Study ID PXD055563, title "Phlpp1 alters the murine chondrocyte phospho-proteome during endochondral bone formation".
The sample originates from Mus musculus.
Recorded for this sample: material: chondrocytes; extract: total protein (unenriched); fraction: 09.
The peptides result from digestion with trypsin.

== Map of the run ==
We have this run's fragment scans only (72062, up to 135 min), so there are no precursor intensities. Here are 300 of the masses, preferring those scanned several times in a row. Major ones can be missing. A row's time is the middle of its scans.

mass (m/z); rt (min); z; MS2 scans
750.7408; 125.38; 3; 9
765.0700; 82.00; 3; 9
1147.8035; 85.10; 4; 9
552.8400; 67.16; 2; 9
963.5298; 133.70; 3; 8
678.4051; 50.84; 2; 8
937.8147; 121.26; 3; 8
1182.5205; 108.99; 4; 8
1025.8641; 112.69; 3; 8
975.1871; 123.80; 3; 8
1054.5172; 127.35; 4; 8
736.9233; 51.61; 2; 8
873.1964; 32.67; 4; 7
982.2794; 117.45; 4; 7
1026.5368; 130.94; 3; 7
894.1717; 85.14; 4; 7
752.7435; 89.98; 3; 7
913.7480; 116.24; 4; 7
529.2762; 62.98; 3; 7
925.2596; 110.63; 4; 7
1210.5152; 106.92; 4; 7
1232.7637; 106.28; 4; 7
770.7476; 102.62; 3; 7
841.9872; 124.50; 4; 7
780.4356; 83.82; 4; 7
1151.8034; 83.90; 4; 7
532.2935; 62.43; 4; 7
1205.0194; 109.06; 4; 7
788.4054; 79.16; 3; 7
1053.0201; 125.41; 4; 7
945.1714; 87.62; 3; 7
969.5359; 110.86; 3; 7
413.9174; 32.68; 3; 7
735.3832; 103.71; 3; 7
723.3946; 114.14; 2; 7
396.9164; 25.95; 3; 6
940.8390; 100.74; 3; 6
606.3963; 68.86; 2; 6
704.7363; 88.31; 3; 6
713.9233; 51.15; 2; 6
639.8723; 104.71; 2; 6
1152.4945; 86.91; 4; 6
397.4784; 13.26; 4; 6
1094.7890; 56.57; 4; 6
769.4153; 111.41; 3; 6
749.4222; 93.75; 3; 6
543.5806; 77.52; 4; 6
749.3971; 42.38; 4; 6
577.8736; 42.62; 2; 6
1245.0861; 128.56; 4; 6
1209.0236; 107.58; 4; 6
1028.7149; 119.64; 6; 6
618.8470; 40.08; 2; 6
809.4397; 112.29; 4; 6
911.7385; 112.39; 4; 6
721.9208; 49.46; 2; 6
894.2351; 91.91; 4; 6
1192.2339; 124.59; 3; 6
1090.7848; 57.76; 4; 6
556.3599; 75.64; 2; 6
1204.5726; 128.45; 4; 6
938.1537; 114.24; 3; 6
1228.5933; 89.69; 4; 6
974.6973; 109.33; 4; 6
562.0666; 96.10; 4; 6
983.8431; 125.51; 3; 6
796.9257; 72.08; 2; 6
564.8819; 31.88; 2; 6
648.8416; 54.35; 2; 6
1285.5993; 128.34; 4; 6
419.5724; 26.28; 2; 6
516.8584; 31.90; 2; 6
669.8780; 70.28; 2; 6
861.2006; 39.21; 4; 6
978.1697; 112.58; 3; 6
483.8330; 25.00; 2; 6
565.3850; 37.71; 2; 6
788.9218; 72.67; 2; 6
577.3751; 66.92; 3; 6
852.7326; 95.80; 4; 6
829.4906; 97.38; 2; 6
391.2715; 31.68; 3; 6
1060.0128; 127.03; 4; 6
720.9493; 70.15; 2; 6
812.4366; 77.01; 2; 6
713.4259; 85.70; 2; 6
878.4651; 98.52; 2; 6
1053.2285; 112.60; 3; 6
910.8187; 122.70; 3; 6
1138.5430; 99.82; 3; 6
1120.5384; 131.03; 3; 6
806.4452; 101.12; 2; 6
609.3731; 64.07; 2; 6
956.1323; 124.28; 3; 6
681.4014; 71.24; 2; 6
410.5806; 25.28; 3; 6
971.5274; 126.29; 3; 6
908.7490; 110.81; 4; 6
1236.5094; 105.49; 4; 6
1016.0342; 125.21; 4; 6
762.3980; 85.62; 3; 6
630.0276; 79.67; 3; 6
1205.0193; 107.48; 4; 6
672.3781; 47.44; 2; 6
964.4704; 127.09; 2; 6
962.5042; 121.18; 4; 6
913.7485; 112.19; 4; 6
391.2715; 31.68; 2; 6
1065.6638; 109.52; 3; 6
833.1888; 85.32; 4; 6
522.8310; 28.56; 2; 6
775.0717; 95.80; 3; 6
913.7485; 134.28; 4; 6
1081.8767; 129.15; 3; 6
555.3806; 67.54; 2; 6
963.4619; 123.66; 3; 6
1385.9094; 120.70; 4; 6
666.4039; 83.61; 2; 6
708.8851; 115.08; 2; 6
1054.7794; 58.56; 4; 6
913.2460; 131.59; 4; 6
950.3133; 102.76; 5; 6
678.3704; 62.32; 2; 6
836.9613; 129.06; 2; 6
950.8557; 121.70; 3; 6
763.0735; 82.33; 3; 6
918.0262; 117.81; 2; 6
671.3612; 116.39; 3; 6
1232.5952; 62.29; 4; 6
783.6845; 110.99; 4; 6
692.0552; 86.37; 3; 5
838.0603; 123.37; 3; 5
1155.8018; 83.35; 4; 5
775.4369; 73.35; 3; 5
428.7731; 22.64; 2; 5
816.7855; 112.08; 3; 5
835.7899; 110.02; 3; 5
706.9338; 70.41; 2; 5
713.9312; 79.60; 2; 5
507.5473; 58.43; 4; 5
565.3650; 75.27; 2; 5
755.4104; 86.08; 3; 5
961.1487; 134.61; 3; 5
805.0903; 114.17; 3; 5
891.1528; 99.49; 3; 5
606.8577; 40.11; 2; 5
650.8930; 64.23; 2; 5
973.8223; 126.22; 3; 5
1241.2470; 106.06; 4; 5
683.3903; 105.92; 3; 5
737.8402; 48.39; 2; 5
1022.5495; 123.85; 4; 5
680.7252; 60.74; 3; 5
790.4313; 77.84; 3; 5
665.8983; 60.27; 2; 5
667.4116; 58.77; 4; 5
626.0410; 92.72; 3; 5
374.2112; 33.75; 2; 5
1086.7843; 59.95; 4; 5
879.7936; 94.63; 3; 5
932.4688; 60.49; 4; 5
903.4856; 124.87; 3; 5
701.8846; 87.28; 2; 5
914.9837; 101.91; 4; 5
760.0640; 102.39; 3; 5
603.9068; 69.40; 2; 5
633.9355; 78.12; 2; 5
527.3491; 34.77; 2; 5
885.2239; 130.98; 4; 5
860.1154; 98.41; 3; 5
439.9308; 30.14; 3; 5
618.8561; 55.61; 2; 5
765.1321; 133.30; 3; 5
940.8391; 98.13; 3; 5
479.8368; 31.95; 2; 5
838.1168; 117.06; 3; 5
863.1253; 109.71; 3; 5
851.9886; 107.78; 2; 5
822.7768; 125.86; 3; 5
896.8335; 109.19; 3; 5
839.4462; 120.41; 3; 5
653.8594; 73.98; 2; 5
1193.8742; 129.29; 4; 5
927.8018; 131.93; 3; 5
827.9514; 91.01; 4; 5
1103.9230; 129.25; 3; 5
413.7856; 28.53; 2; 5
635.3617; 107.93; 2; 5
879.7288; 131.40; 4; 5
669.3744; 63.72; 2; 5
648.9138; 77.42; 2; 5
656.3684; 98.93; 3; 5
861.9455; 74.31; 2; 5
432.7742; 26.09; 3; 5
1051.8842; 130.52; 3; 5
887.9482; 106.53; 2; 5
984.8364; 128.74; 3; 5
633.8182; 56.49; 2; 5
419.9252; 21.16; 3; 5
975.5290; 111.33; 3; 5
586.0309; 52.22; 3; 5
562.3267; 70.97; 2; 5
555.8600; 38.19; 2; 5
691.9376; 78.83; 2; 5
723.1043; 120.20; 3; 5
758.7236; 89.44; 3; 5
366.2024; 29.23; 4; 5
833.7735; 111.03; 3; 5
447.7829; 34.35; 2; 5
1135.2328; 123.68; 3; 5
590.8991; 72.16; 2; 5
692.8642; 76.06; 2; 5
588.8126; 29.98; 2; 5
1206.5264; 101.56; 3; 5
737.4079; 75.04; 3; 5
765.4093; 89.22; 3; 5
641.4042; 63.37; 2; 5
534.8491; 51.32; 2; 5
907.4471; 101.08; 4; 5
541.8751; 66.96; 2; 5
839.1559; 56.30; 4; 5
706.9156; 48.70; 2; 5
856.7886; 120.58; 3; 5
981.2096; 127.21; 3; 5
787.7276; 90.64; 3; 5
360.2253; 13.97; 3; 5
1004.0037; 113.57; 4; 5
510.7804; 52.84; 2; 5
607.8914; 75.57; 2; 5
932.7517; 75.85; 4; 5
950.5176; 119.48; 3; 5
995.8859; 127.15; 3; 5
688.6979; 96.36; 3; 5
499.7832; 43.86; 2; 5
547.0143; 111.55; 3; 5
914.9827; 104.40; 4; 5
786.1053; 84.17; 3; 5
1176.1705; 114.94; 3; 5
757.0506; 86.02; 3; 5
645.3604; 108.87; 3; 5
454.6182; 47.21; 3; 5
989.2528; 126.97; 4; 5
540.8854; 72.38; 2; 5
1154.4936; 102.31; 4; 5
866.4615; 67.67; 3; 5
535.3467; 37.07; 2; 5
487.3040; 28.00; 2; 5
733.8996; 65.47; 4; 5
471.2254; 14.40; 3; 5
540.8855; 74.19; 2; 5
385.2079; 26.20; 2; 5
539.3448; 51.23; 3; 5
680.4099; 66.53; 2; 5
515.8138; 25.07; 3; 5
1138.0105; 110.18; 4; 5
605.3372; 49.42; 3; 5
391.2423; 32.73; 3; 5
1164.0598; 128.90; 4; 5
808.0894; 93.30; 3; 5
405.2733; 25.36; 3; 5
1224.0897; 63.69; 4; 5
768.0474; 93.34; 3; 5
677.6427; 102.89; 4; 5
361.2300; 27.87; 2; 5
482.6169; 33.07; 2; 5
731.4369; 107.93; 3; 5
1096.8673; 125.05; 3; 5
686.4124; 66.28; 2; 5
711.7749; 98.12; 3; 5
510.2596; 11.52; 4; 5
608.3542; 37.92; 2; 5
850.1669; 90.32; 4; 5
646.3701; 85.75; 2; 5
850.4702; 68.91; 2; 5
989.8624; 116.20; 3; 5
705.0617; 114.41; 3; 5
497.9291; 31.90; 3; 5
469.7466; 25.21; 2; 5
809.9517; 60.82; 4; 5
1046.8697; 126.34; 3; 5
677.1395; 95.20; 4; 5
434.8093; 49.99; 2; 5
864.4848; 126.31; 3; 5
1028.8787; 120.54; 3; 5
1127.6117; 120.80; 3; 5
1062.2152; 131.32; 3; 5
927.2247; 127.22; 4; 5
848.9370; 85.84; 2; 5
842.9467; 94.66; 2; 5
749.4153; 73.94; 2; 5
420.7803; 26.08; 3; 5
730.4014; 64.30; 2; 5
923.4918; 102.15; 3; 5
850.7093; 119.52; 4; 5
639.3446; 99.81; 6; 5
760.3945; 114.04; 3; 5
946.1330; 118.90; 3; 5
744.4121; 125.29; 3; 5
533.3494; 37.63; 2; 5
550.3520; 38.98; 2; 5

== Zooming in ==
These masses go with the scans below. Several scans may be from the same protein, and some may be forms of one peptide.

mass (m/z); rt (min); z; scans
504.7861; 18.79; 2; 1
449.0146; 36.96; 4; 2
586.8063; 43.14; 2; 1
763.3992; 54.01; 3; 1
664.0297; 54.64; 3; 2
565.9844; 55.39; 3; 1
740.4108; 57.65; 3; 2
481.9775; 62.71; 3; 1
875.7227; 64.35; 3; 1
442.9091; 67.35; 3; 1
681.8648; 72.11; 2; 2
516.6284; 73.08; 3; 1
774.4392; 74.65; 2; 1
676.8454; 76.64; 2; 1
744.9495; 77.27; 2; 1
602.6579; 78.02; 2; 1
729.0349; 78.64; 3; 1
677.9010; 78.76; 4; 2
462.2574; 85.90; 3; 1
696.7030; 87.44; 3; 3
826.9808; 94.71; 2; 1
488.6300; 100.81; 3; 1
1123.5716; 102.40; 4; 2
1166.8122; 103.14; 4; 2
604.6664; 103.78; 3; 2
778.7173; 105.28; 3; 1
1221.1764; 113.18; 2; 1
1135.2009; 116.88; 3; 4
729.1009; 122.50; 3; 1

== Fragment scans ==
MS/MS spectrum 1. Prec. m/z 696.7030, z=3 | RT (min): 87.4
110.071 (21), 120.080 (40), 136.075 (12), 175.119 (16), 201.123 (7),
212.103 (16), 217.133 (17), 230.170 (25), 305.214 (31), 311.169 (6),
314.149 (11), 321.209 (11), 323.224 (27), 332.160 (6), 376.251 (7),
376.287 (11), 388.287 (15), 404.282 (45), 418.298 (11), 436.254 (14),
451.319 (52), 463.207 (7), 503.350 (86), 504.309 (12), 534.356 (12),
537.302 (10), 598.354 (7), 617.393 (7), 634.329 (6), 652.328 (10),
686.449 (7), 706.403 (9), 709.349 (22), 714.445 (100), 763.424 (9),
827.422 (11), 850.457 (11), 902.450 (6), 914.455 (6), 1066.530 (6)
Peptide: (+304.21)-VVPNPFSESGGDM(+15.99)K(+304.21)
Match confidence: high
Could also be: nothing close
From: DNA ligase 3 (Lig3, P97386)
Fragment ions: 120.080 = immonium F; 212.103 = int PN; 305.214 = whole tag; 311.169 = int VPN; 314.149 = int PFS-H2O; 332.160 = int PFS; 376.287 = a(1); 404.282 = b(1); 451.319 = y(1); 503.350 = b(2); 534.356 = y(2)-CH4SO; 598.354 = y(2); 686.449 = a(4); 706.403 = y(4)-CH4SO; 714.445 = b(4); 763.424 = y(5)-CH4SO; 827.422 = y(5); 850.457 = y(6)-CH4SO; 914.455 = y(6); 1066.530 = y(8)-CH4SO

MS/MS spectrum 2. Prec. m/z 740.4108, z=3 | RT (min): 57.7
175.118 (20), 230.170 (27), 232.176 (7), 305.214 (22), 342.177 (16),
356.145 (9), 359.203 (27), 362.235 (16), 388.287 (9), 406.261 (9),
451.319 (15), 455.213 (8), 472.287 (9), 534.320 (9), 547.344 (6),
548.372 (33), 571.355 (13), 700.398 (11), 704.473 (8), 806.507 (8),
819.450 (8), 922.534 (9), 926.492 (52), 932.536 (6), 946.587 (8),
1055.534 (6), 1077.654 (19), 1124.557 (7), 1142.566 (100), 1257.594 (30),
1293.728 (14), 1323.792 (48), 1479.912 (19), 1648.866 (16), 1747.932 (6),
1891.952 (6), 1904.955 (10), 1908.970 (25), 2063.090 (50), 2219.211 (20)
Peptide: (+304.21)-GPAK(+304.21)N(+0.98)SEPEEVIPSR
Match confidence: high
Could also be: nothing close
From: Tyrosine--tRNA ligase, cytoplasmic (Yars1, Q91WQ3)
Fragment ions: 175.118 = y(1); 305.214 = whole tag; 342.177 = y(3)-NH3; 356.145 = int EPE; 359.203 = y(3); 362.235 = b(1); 455.213 = int PEEV; 472.287 = y(4); 571.355 = y(5); 700.398 = y(6); 926.492 = y(8); 1055.534 = y(9); 1077.654 = b(5); 1124.557 = y(10)-H2O; 1142.566 = y(10); 1257.594 = y(11); 1293.728 = b(7); 1648.866 = b(10); 1747.932 = b(11); 2219.211 = parent

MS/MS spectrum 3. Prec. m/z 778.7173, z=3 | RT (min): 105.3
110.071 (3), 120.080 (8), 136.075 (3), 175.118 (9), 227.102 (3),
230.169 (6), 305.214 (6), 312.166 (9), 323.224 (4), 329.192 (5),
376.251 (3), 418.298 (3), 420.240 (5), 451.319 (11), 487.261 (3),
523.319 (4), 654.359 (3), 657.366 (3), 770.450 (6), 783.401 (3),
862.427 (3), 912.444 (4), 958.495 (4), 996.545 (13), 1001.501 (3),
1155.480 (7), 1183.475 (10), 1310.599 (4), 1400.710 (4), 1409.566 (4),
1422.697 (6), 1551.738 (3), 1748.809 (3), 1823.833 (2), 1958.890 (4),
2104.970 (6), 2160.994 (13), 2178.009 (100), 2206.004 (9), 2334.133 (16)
Peptide: (+304.21)-AFMEEFGAEPELAVSAPGR with a sodium ion in place of a proton (+21.982 Da) (unlocalised)
Match confidence: fairly high
Could also be: nothing close
From: Galactokinase (Galk1, Q9R0N0)
Fragment ions: 120.080 = immonium F; 175.118 = y(1); 305.214 = whole tag; 312.166 = y(3)-NH3; 329.192 = y(3); 376.251 = b(1); 487.261 = y(5); 523.319 = b(2); 654.359 = b(3); 657.366 = y(7); 770.450 = y(8); 783.401 = b(4); 912.444 = b(5); 996.545 = y(10); 1422.697 = y(14); 1551.738 = y(15); 1748.809 = b(13); 1958.890 = y(18); 2334.133 = parent

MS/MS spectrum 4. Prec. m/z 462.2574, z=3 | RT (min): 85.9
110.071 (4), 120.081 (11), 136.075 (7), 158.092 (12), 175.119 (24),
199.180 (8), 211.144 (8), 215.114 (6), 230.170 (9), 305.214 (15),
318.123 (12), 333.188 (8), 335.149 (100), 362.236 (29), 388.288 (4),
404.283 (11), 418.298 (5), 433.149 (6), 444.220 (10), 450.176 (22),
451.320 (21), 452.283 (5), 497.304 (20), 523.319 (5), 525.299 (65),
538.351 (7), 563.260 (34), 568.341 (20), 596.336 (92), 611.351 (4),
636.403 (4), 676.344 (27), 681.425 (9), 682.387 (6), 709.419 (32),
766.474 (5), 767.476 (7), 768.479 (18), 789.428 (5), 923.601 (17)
Peptide: (+304.21)-GYALLIDC(+57.02)R
Match confidence: high
Could also be: nothing close
From: Galactokinase (Galk1, Q9R0N0)
Fragment ions: 136.075 = immonium Y; 158.092 = y(1)-NH3; 175.119 = y(1); 305.214 = whole tag; 318.123 = y(2)-NH3; 335.149 = y(2); 362.236 = b(1); 433.149 = y(3)-NH3; 450.176 = y(3); 497.304 = a(2); 525.299 = b(2); 563.260 = y(4); 568.341 = a(3); 596.336 = b(3); 676.344 = y(5); 681.425 = a(4); 709.419 = b(4); 789.428 = y(6)

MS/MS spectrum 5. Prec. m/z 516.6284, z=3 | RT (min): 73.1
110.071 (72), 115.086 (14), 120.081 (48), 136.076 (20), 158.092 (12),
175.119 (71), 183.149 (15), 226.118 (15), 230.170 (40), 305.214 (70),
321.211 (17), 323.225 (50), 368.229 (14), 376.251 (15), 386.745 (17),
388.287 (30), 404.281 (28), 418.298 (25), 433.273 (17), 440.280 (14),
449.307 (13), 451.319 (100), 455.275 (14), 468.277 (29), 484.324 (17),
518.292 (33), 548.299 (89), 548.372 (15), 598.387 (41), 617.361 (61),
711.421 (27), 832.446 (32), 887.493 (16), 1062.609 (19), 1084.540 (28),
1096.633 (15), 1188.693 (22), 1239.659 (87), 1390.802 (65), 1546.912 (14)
Peptide: (+304.21)-AGN(+0.98)LGGGVVTIER
Match confidence: high
Could also be: nothing close
From: Large ribosomal subunit protein eL22 (Rpl22, P67984)
Fragment ions: 158.092 = y(1)-NH3; 175.119 = y(1); 305.214 = whole tag; 376.251 = b(1); 433.273 = b(2); 518.292 = y(4); 548.299 = b(3); 617.361 = y(5); 832.446 = b(7); 887.493 = y(9)

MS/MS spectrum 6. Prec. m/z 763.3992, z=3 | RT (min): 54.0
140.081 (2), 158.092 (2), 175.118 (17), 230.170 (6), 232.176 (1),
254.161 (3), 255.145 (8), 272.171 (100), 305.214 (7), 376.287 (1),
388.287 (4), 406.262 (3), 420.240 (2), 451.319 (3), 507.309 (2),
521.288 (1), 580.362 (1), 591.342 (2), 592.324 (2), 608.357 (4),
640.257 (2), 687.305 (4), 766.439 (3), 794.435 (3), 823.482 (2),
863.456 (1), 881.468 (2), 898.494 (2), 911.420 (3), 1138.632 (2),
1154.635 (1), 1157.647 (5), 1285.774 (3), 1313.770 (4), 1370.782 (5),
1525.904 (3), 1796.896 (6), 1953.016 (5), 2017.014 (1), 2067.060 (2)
Peptide: (+304.21)-TTTWSK(+304.21)PTM(+15.99)QDDPR
Match confidence: high
Could also be: nothing close
From: E3 ubiquitin-protein ligase NEDD4 (Nedd4, P46935)
Fragment ions: 158.092 = y(1)-NH3; 175.118 = y(1); 254.161 = y(2)-H2O; 255.145 = y(2)-NH3; 272.171 = y(2); 305.214 = whole tag; 406.262 = b(1); 507.309 = b(2); 580.362 = a(3); 608.357 = b(3); 766.439 = a(4); 794.435 = b(4); 863.456 = b(5)-H2O; 881.468 = b(5); 911.420 = y(8)-CH4SO; 1285.774 = a(6); 1313.770 = b(6); 1953.016 = b(12)-CH4SO; 2017.014 = b(12)

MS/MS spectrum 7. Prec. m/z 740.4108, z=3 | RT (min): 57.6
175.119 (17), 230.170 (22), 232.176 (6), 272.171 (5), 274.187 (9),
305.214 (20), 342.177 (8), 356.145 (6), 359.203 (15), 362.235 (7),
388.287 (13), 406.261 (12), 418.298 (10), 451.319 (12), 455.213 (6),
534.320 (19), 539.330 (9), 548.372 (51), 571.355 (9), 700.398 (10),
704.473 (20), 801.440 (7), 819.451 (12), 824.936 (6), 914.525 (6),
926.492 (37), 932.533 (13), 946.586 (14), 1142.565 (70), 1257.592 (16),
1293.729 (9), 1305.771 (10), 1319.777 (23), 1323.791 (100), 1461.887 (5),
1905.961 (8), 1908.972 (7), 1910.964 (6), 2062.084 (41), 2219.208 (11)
The same precursor as scan 2 and at about the same time. Recurring here: scan 2's b(7), y(1), y(3), y(5), y(6), y(8), y(10) and y(11).
Peptide: (+304.21)-GPAK(+304.21)N(+0.98)SEPEEVIPSR
Match confidence: high
Could also be: nothing close
From: Tyrosine--tRNA ligase, cytoplasmic (Yars1, Q91WQ3)
Fragment ions: 175.119 = y(1); 305.214 = whole tag; 342.177 = y(3)-NH3; 356.145 = int EPE; 359.203 = y(3); 362.235 = b(1); 455.213 = int PEEV; 539.330 = b(5)++; 571.355 = y(5); 700.398 = y(6); 824.936 = b(10)++; 926.492 = y(8); 1142.565 = y(10); 1257.592 = y(11); 1293.729 = b(7); 2219.208 = parent

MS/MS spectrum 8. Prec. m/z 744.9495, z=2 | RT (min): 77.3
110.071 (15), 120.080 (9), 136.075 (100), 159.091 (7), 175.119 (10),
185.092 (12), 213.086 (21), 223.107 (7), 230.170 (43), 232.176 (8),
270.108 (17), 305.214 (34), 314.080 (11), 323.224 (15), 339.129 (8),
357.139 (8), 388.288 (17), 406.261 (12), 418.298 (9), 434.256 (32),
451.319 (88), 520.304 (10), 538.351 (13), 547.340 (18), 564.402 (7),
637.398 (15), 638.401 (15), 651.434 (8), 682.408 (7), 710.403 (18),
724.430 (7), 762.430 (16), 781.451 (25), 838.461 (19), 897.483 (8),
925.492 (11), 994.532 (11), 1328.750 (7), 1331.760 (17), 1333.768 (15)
Peptide: (+304.21)-ELYQLSK(+304.21)
Match confidence: high
Could also be: nothing close
From: DNA ligase 3 (Lig3, P97386)
Fragment ions: 136.075 = immonium Y; 305.214 = whole tag; 406.261 = a(1); 434.256 = b(1); 451.319 = y(1); 538.351 = y(2); 547.340 = b(2); 651.434 = y(3); 682.408 = a(3); 710.403 = b(3); 838.461 = b(4)

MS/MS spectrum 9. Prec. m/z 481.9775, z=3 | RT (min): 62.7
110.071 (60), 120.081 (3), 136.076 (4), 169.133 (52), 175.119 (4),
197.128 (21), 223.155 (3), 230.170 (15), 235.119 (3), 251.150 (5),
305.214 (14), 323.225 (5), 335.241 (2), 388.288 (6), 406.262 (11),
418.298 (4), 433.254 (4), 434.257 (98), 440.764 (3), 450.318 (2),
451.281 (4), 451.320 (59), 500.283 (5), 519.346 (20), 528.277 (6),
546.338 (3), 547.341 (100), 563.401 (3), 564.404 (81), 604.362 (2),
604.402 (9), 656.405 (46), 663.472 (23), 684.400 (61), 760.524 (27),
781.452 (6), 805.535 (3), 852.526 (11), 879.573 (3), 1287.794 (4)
Peptide: (+304.21)-ELHPVLK(+304.21)
Match confidence: high
Could also be: nothing close
From: Filaggrin-2 (FLG2, Q5D862, Homo sapiens), a common contaminant
Fragment ions: 110.071 = immonium H; 169.133 = int PV-CO; 197.128 = int PV; 223.155 = int LH-CO; 235.119 = int HP; 251.150 = int LH; 305.214 = whole tag; 406.262 = a(1); 434.257 = b(1); 440.764 = b(5)++; 451.320 = y(1); 519.346 = a(2); 547.341 = b(2); 564.404 = y(2); 656.405 = a(3); 663.472 = y(3); 684.400 = b(3); 760.524 = y(4); 781.452 = b(4)

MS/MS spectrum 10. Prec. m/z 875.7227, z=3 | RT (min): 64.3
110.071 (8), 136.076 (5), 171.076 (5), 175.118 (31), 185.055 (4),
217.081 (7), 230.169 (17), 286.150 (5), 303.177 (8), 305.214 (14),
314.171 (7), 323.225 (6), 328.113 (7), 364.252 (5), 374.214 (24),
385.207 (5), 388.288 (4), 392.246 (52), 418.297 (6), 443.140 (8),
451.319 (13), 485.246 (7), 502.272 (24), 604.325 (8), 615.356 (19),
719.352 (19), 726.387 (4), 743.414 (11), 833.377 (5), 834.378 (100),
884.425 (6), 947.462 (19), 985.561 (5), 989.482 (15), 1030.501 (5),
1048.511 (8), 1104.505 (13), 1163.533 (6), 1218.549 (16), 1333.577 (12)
Peptide: (+304.21)-SPDDDLTDEDNDDMQLQAQR
Match confidence: high
Could also be: nothing close
From: E3 ubiquitin-protein ligase NEDD4 (Nedd4, P46935)
Fragment ions: 175.118 = y(1); 217.081 = int TD; 286.150 = y(2)-NH3; 303.177 = y(2); 305.214 = whole tag; 328.113 = int PDD; 364.252 = a(1); 374.214 = y(3); 392.246 = b(1); 443.140 = int PDDD; 485.246 = y(4)-NH3; 502.272 = y(4); 604.325 = b(3); 615.356 = y(5); 719.352 = b(4); 726.387 = y(6)-NH3; 743.414 = y(6); 834.378 = b(5); 947.462 = b(6); 989.482 = y(8); 1030.501 = b(7)-H2O; 1048.511 = b(7); 1104.505 = y(9); 1163.533 = b(8); 1218.549 = y(10); 1333.577 = y(11)

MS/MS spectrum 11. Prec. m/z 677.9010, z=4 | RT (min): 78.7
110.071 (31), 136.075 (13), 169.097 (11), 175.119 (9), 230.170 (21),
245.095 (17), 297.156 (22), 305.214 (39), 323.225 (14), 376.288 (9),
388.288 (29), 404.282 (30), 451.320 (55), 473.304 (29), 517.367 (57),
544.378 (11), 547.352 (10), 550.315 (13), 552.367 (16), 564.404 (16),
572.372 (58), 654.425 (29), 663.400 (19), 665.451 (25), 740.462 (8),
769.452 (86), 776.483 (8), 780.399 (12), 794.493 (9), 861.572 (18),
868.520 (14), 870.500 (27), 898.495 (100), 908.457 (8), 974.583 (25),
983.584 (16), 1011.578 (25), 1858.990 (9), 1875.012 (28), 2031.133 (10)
Peptide: (+304.21)-VLHDEILNK(+304.21)PM(+15.99)ETLK(+304.21)
Match confidence: high
Could also be: nothing close
From: UDP-N-acetylglucosamine transporter (Slc35a3, Q8R1T4)
Fragment ions: 110.071 = immonium H; 245.095 = int PM(+15.99); 305.214 = whole tag; 376.288 = a(1); 404.282 = b(1); 451.320 = y(1); 517.367 = b(2); 547.352 = int NK(+304.21); 564.404 = y(2); 654.425 = b(3); 665.451 = y(3); 769.452 = b(4); 776.483 = y(4)-H2O; 794.493 = y(4); 870.500 = a(5); 898.495 = b(5); 974.583 = y(6)-CH4SO; 983.584 = a(6); 1011.578 = b(6)

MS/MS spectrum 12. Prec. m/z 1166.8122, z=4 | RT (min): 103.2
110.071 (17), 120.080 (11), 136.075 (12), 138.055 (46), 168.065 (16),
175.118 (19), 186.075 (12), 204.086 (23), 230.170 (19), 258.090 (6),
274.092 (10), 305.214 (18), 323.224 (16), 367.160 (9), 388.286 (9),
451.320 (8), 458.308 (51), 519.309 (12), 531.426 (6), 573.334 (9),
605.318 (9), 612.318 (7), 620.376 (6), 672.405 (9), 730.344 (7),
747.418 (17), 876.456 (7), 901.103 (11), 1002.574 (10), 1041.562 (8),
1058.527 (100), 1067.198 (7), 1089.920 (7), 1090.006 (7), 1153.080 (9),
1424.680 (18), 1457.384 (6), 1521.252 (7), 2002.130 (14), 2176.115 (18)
Peptide: (+304.21)-VDIDEFDENK(+304.21)FVDEHEEAAAAAGEPGPDPC(+57.02)EVDGLLR
Match confidence: fairly high
Could also be: nothing close
From: Actin-related protein 2/3 complex subunit 5-like protein (Arpc5l, Q9D898)
Fragment ions: 110.071 = immonium H; 120.080 = immonium F; 175.118 = y(1); 258.090 = int PC(+57.02); 305.214 = whole tag; 367.160 = int PGPD; 458.308 = y(4); 519.309 = b(2); 573.334 = y(5); 672.405 = y(6); 747.418 = b(4); 876.456 = b(5); 1058.527 = y(9); 1424.680 = y(13)

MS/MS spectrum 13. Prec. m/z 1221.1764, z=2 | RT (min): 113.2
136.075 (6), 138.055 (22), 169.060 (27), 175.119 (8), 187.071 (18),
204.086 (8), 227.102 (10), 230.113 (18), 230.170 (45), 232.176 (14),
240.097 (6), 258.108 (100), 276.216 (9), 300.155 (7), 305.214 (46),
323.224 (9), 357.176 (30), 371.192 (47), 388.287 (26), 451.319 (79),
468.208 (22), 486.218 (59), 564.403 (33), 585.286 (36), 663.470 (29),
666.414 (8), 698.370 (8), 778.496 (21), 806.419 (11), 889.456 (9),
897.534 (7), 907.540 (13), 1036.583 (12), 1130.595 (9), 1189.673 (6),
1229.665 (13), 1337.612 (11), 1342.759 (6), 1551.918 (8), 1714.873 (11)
Peptide: (+42.01)-SGALDVLQM(+15.99)K(+304.21)EEDVLK(+304.21)
Match confidence: high
Could also be: nothing close
From: Small ribosomal subunit protein uS2 (Rpsa, P14206)
Fragment ions: 169.060 = b(2)-H2O; 187.071 = b(2); 230.113 = a(3); 240.097 = b(3)-H2O; 258.108 = b(3); 300.155 = int ALD; 305.214 = whole tag; 357.176 = int GALD; 371.192 = b(4); 451.319 = y(1); 468.208 = b(5)-H2O; 486.218 = b(5); 564.403 = y(2); 585.286 = b(6); 663.470 = y(3); 698.370 = b(7); 778.496 = y(4); 806.419 = int K(+304.21)EED; 907.540 = y(5); 1036.583 = y(6); 1551.918 = y(8)-CH4SO; 1714.873 = b(13)-CH4SO

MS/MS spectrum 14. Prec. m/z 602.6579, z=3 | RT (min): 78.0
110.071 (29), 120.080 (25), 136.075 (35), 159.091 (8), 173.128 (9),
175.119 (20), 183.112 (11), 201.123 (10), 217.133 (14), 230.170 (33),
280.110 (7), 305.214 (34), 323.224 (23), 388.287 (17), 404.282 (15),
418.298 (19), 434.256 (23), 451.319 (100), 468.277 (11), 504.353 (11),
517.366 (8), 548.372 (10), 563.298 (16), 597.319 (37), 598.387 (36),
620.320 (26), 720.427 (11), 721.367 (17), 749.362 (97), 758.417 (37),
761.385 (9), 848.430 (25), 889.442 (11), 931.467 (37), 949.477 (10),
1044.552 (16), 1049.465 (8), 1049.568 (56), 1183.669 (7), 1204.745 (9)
Peptide: (+304.21)-EEGEVTVC(+57.02)FK(+304.21)
Match confidence: high
Could also be: nothing close
From: Dynactin subunit 4 (Dctn4, Q8CBY8)
Fragment ions: 120.080 = immonium F; 173.128 = int VT-CO; 183.112 = int VT-H2O; 201.123 = int VT; 305.214 = whole tag; 434.256 = b(1); 451.319 = y(1); 563.298 = b(2); 598.387 = y(2); 620.320 = b(3); 721.367 = a(4); 749.362 = b(4); 758.417 = y(3); 848.430 = b(5); 931.467 = b(6)-H2O; 949.477 = b(6)

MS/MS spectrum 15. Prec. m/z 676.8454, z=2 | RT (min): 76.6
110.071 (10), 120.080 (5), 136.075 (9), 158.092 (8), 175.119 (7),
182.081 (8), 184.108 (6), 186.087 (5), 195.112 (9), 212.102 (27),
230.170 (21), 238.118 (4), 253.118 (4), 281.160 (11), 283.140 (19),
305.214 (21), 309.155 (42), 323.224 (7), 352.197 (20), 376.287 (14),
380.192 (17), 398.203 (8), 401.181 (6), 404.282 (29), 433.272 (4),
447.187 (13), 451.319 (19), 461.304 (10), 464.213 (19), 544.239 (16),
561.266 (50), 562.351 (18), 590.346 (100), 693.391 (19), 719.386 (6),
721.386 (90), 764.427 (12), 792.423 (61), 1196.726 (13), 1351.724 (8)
Peptide: (+304.21)-VGEMAPPNAY
Match confidence: high
Could also be: nothing close
From: Dolichyl-diphosphooligosaccharide--protein glycosyltransferase 48 kDa subunit (Ddost, O54734)
Fragment ions: 136.075 = immonium Y; 158.092 = int NA-CO; 182.081 = y(1); 184.108 = int PN-CO; 186.087 = int NA; 195.112 = int PP; 212.102 = int PN; 253.118 = y(2); 283.140 = int PNA; 305.214 = whole tag; 309.155 = int PPN; 376.287 = a(1); 380.192 = int APPN; 404.282 = b(1); 447.187 = y(4)-NH3; 461.304 = b(2); 464.213 = y(4); 544.239 = y(5)-NH3; 561.266 = y(5); 562.351 = a(3); 590.346 = b(3); 693.391 = a(4); 721.386 = b(4); 764.427 = a(5); 792.423 = b(5)

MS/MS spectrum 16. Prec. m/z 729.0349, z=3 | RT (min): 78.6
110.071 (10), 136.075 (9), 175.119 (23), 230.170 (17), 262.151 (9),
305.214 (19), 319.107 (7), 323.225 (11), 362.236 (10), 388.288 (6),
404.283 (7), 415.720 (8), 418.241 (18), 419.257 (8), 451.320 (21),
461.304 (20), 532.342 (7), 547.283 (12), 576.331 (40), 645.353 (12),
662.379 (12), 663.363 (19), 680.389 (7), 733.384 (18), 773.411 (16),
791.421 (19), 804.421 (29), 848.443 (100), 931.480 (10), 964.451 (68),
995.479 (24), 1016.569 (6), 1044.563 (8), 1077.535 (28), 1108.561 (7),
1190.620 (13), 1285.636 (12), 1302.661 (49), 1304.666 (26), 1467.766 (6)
Peptide: (+304.21)-GVDSQGM(+15.99)LLC(+57.02)ASVEGVSR
Match confidence: high
Could also be: nothing close
From: Tyrosine--tRNA ligase, cytoplasmic (Yars1, Q91WQ3)
Fragment ions: 175.119 = y(1); 262.151 = y(2); 305.214 = whole tag; 319.107 = int C(+57.02)AS; 362.236 = b(1); 418.241 = y(4); 461.304 = b(2); 547.283 = y(5); 576.331 = b(3); 645.353 = b(4)-H2O; 663.363 = b(4); 733.384 = y(7); 773.411 = b(5)-H2O; 791.421 = b(5); 804.421 = y(8); 848.443 = b(6); 931.480 = b(7)-CH4SO; 964.451 = y(9); 995.479 = b(7); 1044.563 = b(8)-CH4SO; 1077.535 = y(10); 1108.561 = b(8); 1190.620 = y(11)

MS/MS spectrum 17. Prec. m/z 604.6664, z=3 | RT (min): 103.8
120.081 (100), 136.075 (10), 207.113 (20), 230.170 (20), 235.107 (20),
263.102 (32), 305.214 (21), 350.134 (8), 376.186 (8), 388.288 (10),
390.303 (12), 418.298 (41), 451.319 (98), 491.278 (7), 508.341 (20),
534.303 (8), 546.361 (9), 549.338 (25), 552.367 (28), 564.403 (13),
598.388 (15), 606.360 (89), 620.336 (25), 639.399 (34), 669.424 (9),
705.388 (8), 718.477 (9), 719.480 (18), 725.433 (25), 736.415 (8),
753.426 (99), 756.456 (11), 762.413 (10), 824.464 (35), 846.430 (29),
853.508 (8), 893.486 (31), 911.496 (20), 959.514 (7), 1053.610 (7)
Peptide: (+304.21)-LMGFASFDSTK(+304.21)
Match confidence: high
Could also be: nothing close
From: U4/U6.U5 small nuclear ribonucleoprotein 27 kDa protein (Snrnp27, Q8K194)
Fragment ions: 120.081 = immonium F; 207.113 = int SF-CO; 235.107 = int SF; 263.102 = int FD; 305.214 = whole tag; 350.134 = int SFD; 390.303 = a(1); 418.298 = b(1); 451.319 = y(1); 549.338 = b(2); 552.367 = y(2); 606.360 = b(3); 639.399 = y(3); 725.433 = a(4); 736.415 = y(4)-H2O; 753.426 = b(4); 824.464 = b(5); 893.486 = b(6)-H2O; 911.496 = b(6)

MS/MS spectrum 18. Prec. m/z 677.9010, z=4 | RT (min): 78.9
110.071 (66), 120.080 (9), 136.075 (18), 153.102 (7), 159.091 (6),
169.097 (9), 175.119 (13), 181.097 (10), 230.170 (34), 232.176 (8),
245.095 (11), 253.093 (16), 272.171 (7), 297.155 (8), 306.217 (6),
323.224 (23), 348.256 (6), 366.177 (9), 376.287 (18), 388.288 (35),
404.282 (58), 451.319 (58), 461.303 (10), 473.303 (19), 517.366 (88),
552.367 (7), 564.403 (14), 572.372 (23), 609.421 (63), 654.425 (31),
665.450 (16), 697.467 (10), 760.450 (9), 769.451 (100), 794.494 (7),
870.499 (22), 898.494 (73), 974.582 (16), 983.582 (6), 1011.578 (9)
The same precursor as scan 11 and at about the same time. Recurring here: scan 11's b(3), b(4), b(5), b(6), y(1), y(2), y(3) and y(4).
Peptide: (+304.21)-VLHDEILNK(+304.21)PM(+15.99)ETLK(+304.21)
Match confidence: high
Could also be: nothing close
From: UDP-N-acetylglucosamine transporter (Slc35a3, Q8R1T4)
Fragment ions: 110.071 = immonium H; 245.095 = int PM(+15.99); 253.093 = int HD; 366.177 = int LHD; 376.287 = a(1); 404.282 = b(1); 451.319 = y(1); 517.366 = b(2); 564.403 = y(2); 654.425 = b(3); 665.450 = y(3); 769.451 = b(4); 794.494 = y(4); 870.499 = a(5); 898.494 = b(5); 974.582 = y(6)-CH4SO; 983.582 = a(6); 1011.578 = b(6)

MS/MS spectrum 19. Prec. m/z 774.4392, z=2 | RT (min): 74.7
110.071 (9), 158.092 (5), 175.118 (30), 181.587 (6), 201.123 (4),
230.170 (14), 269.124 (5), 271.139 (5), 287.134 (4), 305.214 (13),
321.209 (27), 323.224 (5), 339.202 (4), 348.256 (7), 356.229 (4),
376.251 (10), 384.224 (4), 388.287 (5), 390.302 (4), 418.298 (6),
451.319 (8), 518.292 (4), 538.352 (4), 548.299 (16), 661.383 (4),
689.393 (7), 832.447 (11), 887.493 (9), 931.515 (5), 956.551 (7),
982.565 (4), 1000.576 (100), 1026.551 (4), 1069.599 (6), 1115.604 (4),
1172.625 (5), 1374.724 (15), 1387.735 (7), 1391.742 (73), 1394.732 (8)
Same neutral mass as scan 5, at another charge, but 2 min later. Recurring here: scan 5's b(1), b(3), b(7), y(1), y(4) and y(9).
Peptide: (+304.21)-AGN(+0.98)LGGGVVTIER
Match confidence: high
Could also be: nothing close
From: Large ribosomal subunit protein eL22 (Rpl22, P67984)
Fragment ions: 158.092 = y(1)-NH3; 175.118 = y(1); 201.123 = int VT; 271.139 = int GGGV; 287.134 = y(2)-NH3; 305.214 = whole tag; 348.256 = a(1); 376.251 = b(1); 518.292 = y(4); 548.299 = b(3); 661.383 = b(4); 832.447 = b(7); 887.493 = y(9); 931.515 = b(8); 982.565 = y(10)-H2O; 1000.576 = y(10); 1115.604 = y(11); 1172.625 = y(12)

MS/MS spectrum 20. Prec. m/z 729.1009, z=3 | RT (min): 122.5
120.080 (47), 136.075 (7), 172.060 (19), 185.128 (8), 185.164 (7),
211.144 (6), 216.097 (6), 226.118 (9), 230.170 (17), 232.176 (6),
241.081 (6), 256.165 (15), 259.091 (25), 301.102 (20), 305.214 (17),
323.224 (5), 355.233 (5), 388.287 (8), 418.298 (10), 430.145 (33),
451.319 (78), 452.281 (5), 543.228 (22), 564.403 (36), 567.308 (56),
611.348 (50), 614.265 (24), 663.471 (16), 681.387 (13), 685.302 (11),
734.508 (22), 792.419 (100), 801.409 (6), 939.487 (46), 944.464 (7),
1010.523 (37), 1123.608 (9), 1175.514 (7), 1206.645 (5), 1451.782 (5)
Peptide: none found

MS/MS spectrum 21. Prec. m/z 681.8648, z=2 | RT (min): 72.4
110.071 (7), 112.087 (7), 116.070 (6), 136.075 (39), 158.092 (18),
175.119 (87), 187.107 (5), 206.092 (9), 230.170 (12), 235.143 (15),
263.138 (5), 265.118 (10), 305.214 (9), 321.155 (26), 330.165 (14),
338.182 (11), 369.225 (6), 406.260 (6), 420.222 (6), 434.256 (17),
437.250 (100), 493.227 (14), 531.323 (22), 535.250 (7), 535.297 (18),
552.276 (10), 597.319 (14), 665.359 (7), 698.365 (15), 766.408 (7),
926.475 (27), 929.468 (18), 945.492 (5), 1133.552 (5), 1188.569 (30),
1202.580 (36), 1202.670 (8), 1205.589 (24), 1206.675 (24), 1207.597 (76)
Peptide: (+304.21)-EYTLDVYR
Match confidence: high
Could also be: nothing close
From: Tyrosine--tRNA ligase, cytoplasmic (Yars1, Q91WQ3)
Fragment ions: 112.087 = immonium R-NH3; 136.075 = immonium Y; 158.092 = y(1)-NH3; 175.119 = y(1); 235.143 = int VY-CO; 263.138 = int VY; 265.118 = int YT; 305.214 = whole tag; 321.155 = y(2)-NH3; 330.165 = int TLD; 338.182 = y(2); 406.260 = a(1); 420.222 = y(3)-NH3; 434.256 = b(1); 437.250 = y(3); 493.227 = int YTLD; 535.250 = y(4)-NH3; 552.276 = y(4); 597.319 = b(2); 665.359 = y(5); 698.365 = b(3); 766.408 = y(6); 926.475 = b(5); 929.468 = y(7)

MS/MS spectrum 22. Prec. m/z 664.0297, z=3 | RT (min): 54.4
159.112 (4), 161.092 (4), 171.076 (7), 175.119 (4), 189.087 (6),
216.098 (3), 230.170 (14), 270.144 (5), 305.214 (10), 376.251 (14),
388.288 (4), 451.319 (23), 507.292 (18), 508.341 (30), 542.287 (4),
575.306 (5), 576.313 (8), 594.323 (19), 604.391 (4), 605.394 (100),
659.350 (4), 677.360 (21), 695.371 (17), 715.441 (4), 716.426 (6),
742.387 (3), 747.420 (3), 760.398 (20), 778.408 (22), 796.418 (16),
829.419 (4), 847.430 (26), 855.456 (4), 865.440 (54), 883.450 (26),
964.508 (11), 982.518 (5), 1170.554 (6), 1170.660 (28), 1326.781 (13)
Peptide: (+304.21)-AMSTTSVTSSQPGK(+304.21)
Match confidence: high
Could also be: nothing close
From: Drebrin-like protein (Dbnl, Q62418)
Fragment ions: 161.092 = int ST-CO; 171.076 = int ST-H2O; 189.087 = int ST; 216.098 = int SQ; 305.214 = whole tag; 376.251 = b(1); 451.319 = y(1); 507.292 = b(2); 508.341 = y(2); 576.313 = b(3)-H2O; 594.323 = b(3); 605.394 = y(3); 677.360 = b(4)-H2O; 695.371 = b(4); 715.441 = y(4)-H2O; 716.426 = y(4)-NH3; 778.408 = b(5)-H2O; 796.418 = b(5); 855.456 = a(6); 865.440 = b(6)-H2O; 883.450 = b(6); 964.508 = b(7)-H2O; 982.518 = b(7)

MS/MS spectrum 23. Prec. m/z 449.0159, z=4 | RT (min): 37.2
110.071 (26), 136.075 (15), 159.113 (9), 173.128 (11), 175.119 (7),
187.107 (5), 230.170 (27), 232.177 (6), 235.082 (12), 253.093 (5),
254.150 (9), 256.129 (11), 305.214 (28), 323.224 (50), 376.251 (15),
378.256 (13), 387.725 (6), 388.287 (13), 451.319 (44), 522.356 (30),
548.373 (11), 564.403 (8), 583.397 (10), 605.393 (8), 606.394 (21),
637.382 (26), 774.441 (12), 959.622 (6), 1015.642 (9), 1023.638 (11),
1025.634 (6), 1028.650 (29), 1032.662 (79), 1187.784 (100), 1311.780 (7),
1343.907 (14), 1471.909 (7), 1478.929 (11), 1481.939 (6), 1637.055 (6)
Peptide: (+304.21)-LSSVVTQHDAK(+304.21)
Match confidence: fairly high
Could also be: nothing close
From: Tyrosine--tRNA ligase, cytoplasmic (Yars1, Q91WQ3)
Fragment ions: 110.071 = immonium H; 305.214 = whole tag; 387.725 = y(4)++; 451.319 = y(1); 522.356 = y(2); 637.382 = y(3); 774.441 = y(4)

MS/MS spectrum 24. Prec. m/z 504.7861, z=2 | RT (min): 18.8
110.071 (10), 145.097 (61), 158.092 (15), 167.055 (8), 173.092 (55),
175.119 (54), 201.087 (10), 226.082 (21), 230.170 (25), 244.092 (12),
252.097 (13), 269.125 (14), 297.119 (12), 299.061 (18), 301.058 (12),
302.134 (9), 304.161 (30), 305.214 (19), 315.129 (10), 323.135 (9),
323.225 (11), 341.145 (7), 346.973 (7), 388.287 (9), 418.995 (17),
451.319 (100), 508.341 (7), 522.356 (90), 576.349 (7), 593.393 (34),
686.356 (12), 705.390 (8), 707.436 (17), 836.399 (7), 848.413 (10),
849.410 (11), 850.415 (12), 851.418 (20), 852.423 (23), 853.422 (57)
Peptide: TAENAAK(+304.21)
Match confidence: high
Could also be: nothing close
From: Mutated in colorectal cancers (Mcc, E9PWI3)
Fragment ions: 145.097 = a(2); 173.092 = b(2); 201.087 = int AE; 226.082 = int EN-H2O; 244.092 = int EN; 297.119 = int AEN-H2O; 302.134 = b(3); 305.214 = whole tag; 315.129 = int AEN; 451.319 = y(1); 522.356 = y(2); 593.393 = y(3); 707.436 = y(4)

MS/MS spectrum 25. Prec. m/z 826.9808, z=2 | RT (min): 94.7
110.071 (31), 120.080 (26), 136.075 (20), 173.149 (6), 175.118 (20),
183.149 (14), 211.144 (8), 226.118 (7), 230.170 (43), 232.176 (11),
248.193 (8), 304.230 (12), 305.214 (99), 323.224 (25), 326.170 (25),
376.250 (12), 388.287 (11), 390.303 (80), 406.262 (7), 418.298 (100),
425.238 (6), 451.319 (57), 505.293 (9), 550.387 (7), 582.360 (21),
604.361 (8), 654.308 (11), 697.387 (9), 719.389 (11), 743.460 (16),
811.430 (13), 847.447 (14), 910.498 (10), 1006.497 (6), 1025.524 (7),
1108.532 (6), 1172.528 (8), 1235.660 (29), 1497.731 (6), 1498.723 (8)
Peptide: (+304.21)-IPLDVNDMK(+304.21)
Match confidence: high
Could also be: nothing close
From: Cysteine desulfurase (Nfs1, Q9Z1J3)
Fragment ions: 183.149 = int PL-CO; 211.144 = int PL; 305.214 = whole tag; 326.170 = int PLD; 390.303 = a(1); 418.298 = b(1); 425.238 = int PLDV; 451.319 = y(1); 582.360 = y(2); 654.308 = int PLDVND; 697.387 = y(3); 743.460 = b(4); 811.430 = y(4); 910.498 = y(5); 1025.524 = y(6); 1235.660 = y(8)

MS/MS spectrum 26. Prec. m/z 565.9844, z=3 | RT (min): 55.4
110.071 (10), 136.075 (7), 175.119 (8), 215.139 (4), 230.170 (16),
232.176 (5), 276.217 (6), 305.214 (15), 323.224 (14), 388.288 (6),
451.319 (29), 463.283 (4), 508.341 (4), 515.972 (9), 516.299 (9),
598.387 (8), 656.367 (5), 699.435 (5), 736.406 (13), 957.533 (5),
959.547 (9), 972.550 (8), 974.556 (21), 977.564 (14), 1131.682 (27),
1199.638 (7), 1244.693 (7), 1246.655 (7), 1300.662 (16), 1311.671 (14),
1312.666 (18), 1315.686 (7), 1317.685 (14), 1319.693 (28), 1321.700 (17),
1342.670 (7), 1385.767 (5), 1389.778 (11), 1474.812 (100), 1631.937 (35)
Peptide: (+304.21)-M(+15.99)ERPYTFK(+304.21)
Match confidence: fairly high
Could also be: nothing close
From: E3 ubiquitin-protein ligase NEDD4 (Nedd4, P46935) (or a close relative)
Fragment ions: 136.075 = immonium Y; 305.214 = whole tag; 451.319 = y(1); 598.387 = y(2); 699.435 = y(3); 959.547 = y(5); 1244.693 = y(7)

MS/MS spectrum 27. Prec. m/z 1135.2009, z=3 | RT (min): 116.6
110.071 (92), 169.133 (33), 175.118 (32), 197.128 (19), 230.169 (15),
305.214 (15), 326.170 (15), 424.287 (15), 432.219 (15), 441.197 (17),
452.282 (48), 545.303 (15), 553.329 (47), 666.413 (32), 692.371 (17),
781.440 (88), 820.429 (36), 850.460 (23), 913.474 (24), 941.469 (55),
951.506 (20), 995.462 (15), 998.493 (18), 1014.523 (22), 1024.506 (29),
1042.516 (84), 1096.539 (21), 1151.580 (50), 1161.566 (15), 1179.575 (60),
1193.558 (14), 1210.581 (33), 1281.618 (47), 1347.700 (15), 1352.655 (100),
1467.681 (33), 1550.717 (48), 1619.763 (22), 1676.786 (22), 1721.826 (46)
Peptide: (+304.21)-FTLDC(+57.02)THPVEDGIM(+15.99)DAANFEQFLQER
Match confidence: high
Could also be: nothing close
From: Large ribosomal subunit protein eL22 (Rpl22, P67984)
Fragment ions: 110.071 = immonium H; 169.133 = int PV-CO; 175.118 = y(1); 197.128 = int PV; 305.214 = whole tag; 326.170 = int PVE; 424.287 = a(1); 432.219 = y(3); 441.197 = int PVED; 452.282 = b(1); 545.303 = y(4); 553.329 = b(2); 666.413 = b(3); 692.371 = y(5); 781.440 = b(4); 820.429 = y(6); 913.474 = a(5); 941.469 = b(5); 1014.523 = a(6); 1024.506 = b(6)-H2O; 1042.516 = b(6); 1096.539 = y(8); 1151.580 = a(7); 1161.566 = b(7)-H2O; 1179.575 = b(7); 1193.558 = y(9)-NH3; 1210.581 = y(9); 1281.618 = y(10); 1352.655 = y(11); 1467.681 = y(12); 1550.717 = b(24)++; 1619.763 = b(11); 1676.786 = b(12)

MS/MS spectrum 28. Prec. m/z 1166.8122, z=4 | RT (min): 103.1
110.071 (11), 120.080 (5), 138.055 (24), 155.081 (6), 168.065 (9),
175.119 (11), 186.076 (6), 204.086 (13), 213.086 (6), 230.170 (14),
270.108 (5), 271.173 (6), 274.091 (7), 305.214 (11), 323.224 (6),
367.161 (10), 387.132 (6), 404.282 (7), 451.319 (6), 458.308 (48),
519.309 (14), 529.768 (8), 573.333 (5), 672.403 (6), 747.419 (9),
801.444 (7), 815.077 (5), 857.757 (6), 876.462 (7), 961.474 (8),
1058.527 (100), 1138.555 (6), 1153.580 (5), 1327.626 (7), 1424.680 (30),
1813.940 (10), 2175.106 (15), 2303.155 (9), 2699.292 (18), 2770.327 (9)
The same precursor as scan 12 and at about the same time. Shared peaks include scan 12's b(4), b(5), y(1), y(4), y(5), y(6), y(9) and y(13).
Peptide: (+304.21)-VDIDEFDENK(+304.21)FVDEHEEAAAAAGEPGPDPC(+57.02)EVDGLLR
Match confidence: high
Could also be: nothing close
From: Actin-related protein 2/3 complex subunit 5-like protein (Arpc5l, Q9D898)
Fragment ions: 110.071 = immonium H; 120.080 = immonium F; 155.081 = int PG; 175.119 = y(1); 213.086 = int PD; 270.108 = int GPD; 271.173 = y(2)-NH3; 305.214 = whole tag; 367.161 = int PGPD; 387.132 = int PC(+57.02)E; 404.282 = b(1); 458.308 = y(4); 519.309 = b(2); 529.768 = y(9)++; 573.333 = y(5); 672.403 = y(6); 747.419 = b(4); 801.444 = y(7); 876.462 = b(5); 961.474 = y(8); 1058.527 = y(9); 1138.555 = b(7); 1327.626 = y(12); 1424.680 = y(13); 1813.940 = b(10); 2175.106 = b(13); 2699.292 = b(17); 2770.327 = b(18)

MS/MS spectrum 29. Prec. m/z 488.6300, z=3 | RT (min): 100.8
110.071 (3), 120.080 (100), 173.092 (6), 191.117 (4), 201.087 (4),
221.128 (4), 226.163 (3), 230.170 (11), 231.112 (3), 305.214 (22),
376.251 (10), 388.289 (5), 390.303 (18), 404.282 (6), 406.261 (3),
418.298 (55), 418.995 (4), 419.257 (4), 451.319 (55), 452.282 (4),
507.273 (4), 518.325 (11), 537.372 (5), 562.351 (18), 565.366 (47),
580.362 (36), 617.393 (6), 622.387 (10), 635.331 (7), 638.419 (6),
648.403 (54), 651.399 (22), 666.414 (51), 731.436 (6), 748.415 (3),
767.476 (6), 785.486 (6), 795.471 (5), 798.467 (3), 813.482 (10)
Peptide: (+304.21)-IFTFAEK(+304.21)
Match confidence: high
Could also be: nothing close
From: Tyrosine--tRNA ligase, cytoplasmic (Yars1, Q91WQ3)
Fragment ions: 120.080 = immonium F; 173.092 = int AE-CO; 201.087 = int AE; 226.163 = y(1)++; 305.214 = whole tag; 390.303 = a(1); 418.298 = b(1); 451.319 = y(1); 537.372 = a(2); 562.351 = y(2)-H2O; 565.366 = b(2); 580.362 = y(2); 638.419 = a(3); 648.403 = b(3)-H2O; 651.399 = y(3); 666.414 = b(3); 785.486 = a(4); 795.471 = b(4)-H2O; 798.467 = y(4); 813.482 = b(4)

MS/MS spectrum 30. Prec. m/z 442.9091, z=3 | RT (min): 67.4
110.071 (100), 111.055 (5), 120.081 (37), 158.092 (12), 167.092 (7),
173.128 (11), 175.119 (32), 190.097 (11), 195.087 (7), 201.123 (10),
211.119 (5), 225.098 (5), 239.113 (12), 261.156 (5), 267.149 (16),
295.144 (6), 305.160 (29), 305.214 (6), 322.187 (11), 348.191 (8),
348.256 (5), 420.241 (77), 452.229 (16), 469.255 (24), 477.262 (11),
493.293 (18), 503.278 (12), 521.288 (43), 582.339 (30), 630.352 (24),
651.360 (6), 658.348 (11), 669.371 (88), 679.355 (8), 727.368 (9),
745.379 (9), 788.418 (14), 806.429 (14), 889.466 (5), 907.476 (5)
Peptide: (+304.21)-DTHSLFFR
Match confidence: high
Could also be: nothing close
From: Dolichyl-diphosphooligosaccharide--protein glycosyltransferase 48 kDa subunit (Ddost, O54734)
Fragment ions: 110.071 = immonium H; 120.081 = immonium F; 158.092 = y(1)-NH3; 173.128 = int SL-CO; 175.119 = y(1); 201.123 = int SL; 211.119 = int TH-CO; 225.098 = int HS; 239.113 = int TH; 267.149 = int FF-CO; 295.144 = int FF; 305.160 = y(2)-NH3; 305.214 = whole tag; 322.187 = y(2); 348.191 = int SLF; 420.241 = b(1); 452.229 = y(3)-NH3; 469.255 = y(3); 493.293 = a(2); 521.288 = b(2); 582.339 = y(4); 630.352 = a(3); 651.360 = y(5)-H2O; 658.348 = b(3); 669.371 = y(5); 727.368 = b(4)-H2O; 745.379 = b(4); 788.418 = y(6)-H2O; 806.429 = y(6); 889.466 = y(7)-H2O; 907.476 = y(7)

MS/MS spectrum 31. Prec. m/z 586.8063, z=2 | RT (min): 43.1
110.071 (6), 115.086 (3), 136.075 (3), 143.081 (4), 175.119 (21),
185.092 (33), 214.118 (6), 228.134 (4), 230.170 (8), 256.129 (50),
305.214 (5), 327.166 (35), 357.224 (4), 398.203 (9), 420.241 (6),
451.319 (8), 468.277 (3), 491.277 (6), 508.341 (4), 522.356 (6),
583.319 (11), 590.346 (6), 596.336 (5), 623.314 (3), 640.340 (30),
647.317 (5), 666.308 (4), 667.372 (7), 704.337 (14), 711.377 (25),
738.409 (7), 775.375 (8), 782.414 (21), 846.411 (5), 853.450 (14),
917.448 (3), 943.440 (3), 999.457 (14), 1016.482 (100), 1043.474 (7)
Peptide: (+304.21)-YQAAMER
Match confidence: fairly high
Could also be: nothing close
From: Prostaglandin reductase-3 (Ptgr3, Q8BGC4)
Fragment ions: 136.075 = immonium Y; 175.119 = y(1); 305.214 = whole tag; 468.277 = b(1); 596.336 = b(2); 667.372 = b(3); 738.409 = b(4)

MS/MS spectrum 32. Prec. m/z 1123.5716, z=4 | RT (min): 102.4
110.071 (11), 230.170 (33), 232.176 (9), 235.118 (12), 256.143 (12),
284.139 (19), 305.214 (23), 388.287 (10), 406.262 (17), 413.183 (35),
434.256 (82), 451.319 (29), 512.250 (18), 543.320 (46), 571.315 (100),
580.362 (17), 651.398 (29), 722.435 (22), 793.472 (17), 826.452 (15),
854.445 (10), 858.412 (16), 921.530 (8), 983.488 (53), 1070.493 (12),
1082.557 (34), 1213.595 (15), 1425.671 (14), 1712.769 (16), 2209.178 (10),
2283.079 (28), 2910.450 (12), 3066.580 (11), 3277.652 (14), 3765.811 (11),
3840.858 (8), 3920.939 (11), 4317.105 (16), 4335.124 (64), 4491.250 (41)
Peptide: (+304.21)-EHPWEVMPDLYFYRDPEEIEK(+304.21)EEQAAAEK(+304.21)
Match confidence: high
Could also be: nothing close
From: Small ribosomal subunit protein uS2 (Rpsa, P14206)
Fragment ions: 110.071 = immonium H; 235.118 = int HP; 256.143 = int PW-CO; 284.139 = int PW; 305.214 = whole tag; 406.262 = a(1); 413.183 = int PWE; 434.256 = b(1); 451.319 = y(1); 512.250 = int PWEV; 543.320 = a(2); 571.315 = b(2); 580.362 = y(2); 651.398 = y(3); 722.435 = y(4); 793.472 = y(5); 826.452 = a(4); 854.445 = b(4); 921.530 = y(6); 983.488 = b(5); 1082.557 = b(6); 1213.595 = b(7); 1425.671 = b(9); 2209.178 = y(14); 2283.079 = b(15); 3066.580 = y(20); 3840.858 = b(26); 3920.939 = y(27); 4491.250 = parent

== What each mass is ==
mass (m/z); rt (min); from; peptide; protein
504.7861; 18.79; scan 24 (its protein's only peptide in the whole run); TAENAAK(+304.21); Mcc (rests on one peptide)
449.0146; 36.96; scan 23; (+304.21)-LSSVVTQHDAK(+304.21); Yars1
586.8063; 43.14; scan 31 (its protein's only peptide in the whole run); (+304.21)-YQAAMER; Ptgr3 (rests on one peptide)
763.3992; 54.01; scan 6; (+304.21)-TTTWSK(+304.21)PTM(+15.99)QDDPR; Nedd4
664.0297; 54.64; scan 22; (+304.21)-AMSTTSVTSSQPGK(+304.21); Dbnl
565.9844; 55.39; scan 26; (+304.21)-M(+15.99)ERPYTFK(+304.21); Nedd4 (or a close relative)
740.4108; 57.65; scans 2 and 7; (+304.21)-GPAK(+304.21)N(+0.98)SEPEEVIPSR; Yars1
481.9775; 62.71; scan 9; (+304.21)-ELHPVLK(+304.21); FLG2 of Homo sapiens, a contaminant
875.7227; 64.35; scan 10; (+304.21)-SPDDDLTDEDNDDMQLQAQR; Nedd4
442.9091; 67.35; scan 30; (+304.21)-DTHSLFFR; Ddost
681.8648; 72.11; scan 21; (+304.21)-EYTLDVYR; Yars1
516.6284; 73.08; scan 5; (+304.21)-AGN(+0.98)LGGGVVTIER; Rpl22
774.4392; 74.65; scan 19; (+304.21)-AGN(+0.98)LGGGVVTIER; Rpl22
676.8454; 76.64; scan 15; (+304.21)-VGEMAPPNAY; Ddost
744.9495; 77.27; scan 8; (+304.21)-ELYQLSK(+304.21); Lig3
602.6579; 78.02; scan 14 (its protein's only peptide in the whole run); (+304.21)-EEGEVTVC(+57.02)FK(+304.21); Dctn4 (rests on one peptide)
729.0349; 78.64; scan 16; (+304.21)-GVDSQGM(+15.99)LLC(+57.02)ASVEGVSR; Yars1
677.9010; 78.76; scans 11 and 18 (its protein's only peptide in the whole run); (+304.21)-VLHDEILNK(+304.21)PM(+15.99)ETLK(+304.21); Slc35a3 (rests on one peptide)
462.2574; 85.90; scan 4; (+304.21)-GYALLIDC(+57.02)R; Galk1
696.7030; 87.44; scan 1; (+304.21)-VVPNPFSESGGDM(+15.99)K(+304.21); Lig3
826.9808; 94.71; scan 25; (+304.21)-IPLDVNDMK(+304.21); Nfs1
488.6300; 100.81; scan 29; (+304.21)-IFTFAEK(+304.21); Yars1
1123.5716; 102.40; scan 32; (+304.21)-EHPWEVMPDLYFYRDPEEIEK(+304.21)EEQAAAEK(+304.21); Rpsa
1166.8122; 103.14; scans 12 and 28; (+304.21)-VDIDEFDENK(+304.21)FVDEHEEAAAAAGEPGPDPC(+57.02)EVDGLLR; Arpc5l
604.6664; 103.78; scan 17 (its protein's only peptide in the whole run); (+304.21)-LMGFASFDSTK(+304.21); Snrnp27 (rests on one peptide)
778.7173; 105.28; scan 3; (+304.21)-AFMEEFGAEPELAVSAPGR plus a sodium ion in place of a proton (+21.982 Da), site not determined; Galk1
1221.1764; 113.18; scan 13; (+42.01)-SGALDVLQM(+15.99)K(+304.21)EEDVLK(+304.21); Rpsa
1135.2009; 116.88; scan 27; (+304.21)-FTLDC(+57.02)THPVEDGIM(+15.99)DAANFEQFLQER; Rpl22
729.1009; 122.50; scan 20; no label; -

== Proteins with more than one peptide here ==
- Scans 1 and 8: 2 peptides of DNA ligase 3 (Lig3, P97386). These scans cover residues 123-136 and 832-838 of its 1015 residues.
- Scans 2, 7, 16, 21, 23 and 29: 5 peptides of Tyrosine--tRNA ligase, cytoplasmic (Yars1, Q91WQ3). These scans cover residues 128-146, 191-197, 353-367 and 433-450 of its 528 residues.
- Scans 3 and 4: 2 peptides of Galactokinase (Galk1, Q9R0N0). These scans cover residues 19-37 and 196-204 of its 392 residues.
- Scans 5, 19 and 27: 2 peptides of Large ribosomal subunit protein eL22 (Rpl22, P67984). These scans cover residues 21-46 and 53-65 of its 128 residues.
- Scans 6, 10 and 26: 3 peptides of E3 ubiquitin-protein ligase NEDD4 (Nedd4, P46935). These scans cover residues 179-186, 281-300 and 430-443 of its 887 residues. 1 of the peptides could also come from a close relative.
- Scans 13 and 32: 2 peptides of Small ribosomal subunit protein uS2 (Rpsa, P14206). These scans cover residues 2-17 and 192-220 of its 295 residues.
- Scans 15 and 30: 2 peptides of Dolichyl-diphosphooligosaccharide--protein glycosyltransferase 48 kDa subunit (Ddost, O54734). These scans cover residues 43-50 and 301-310 of its 441 residues.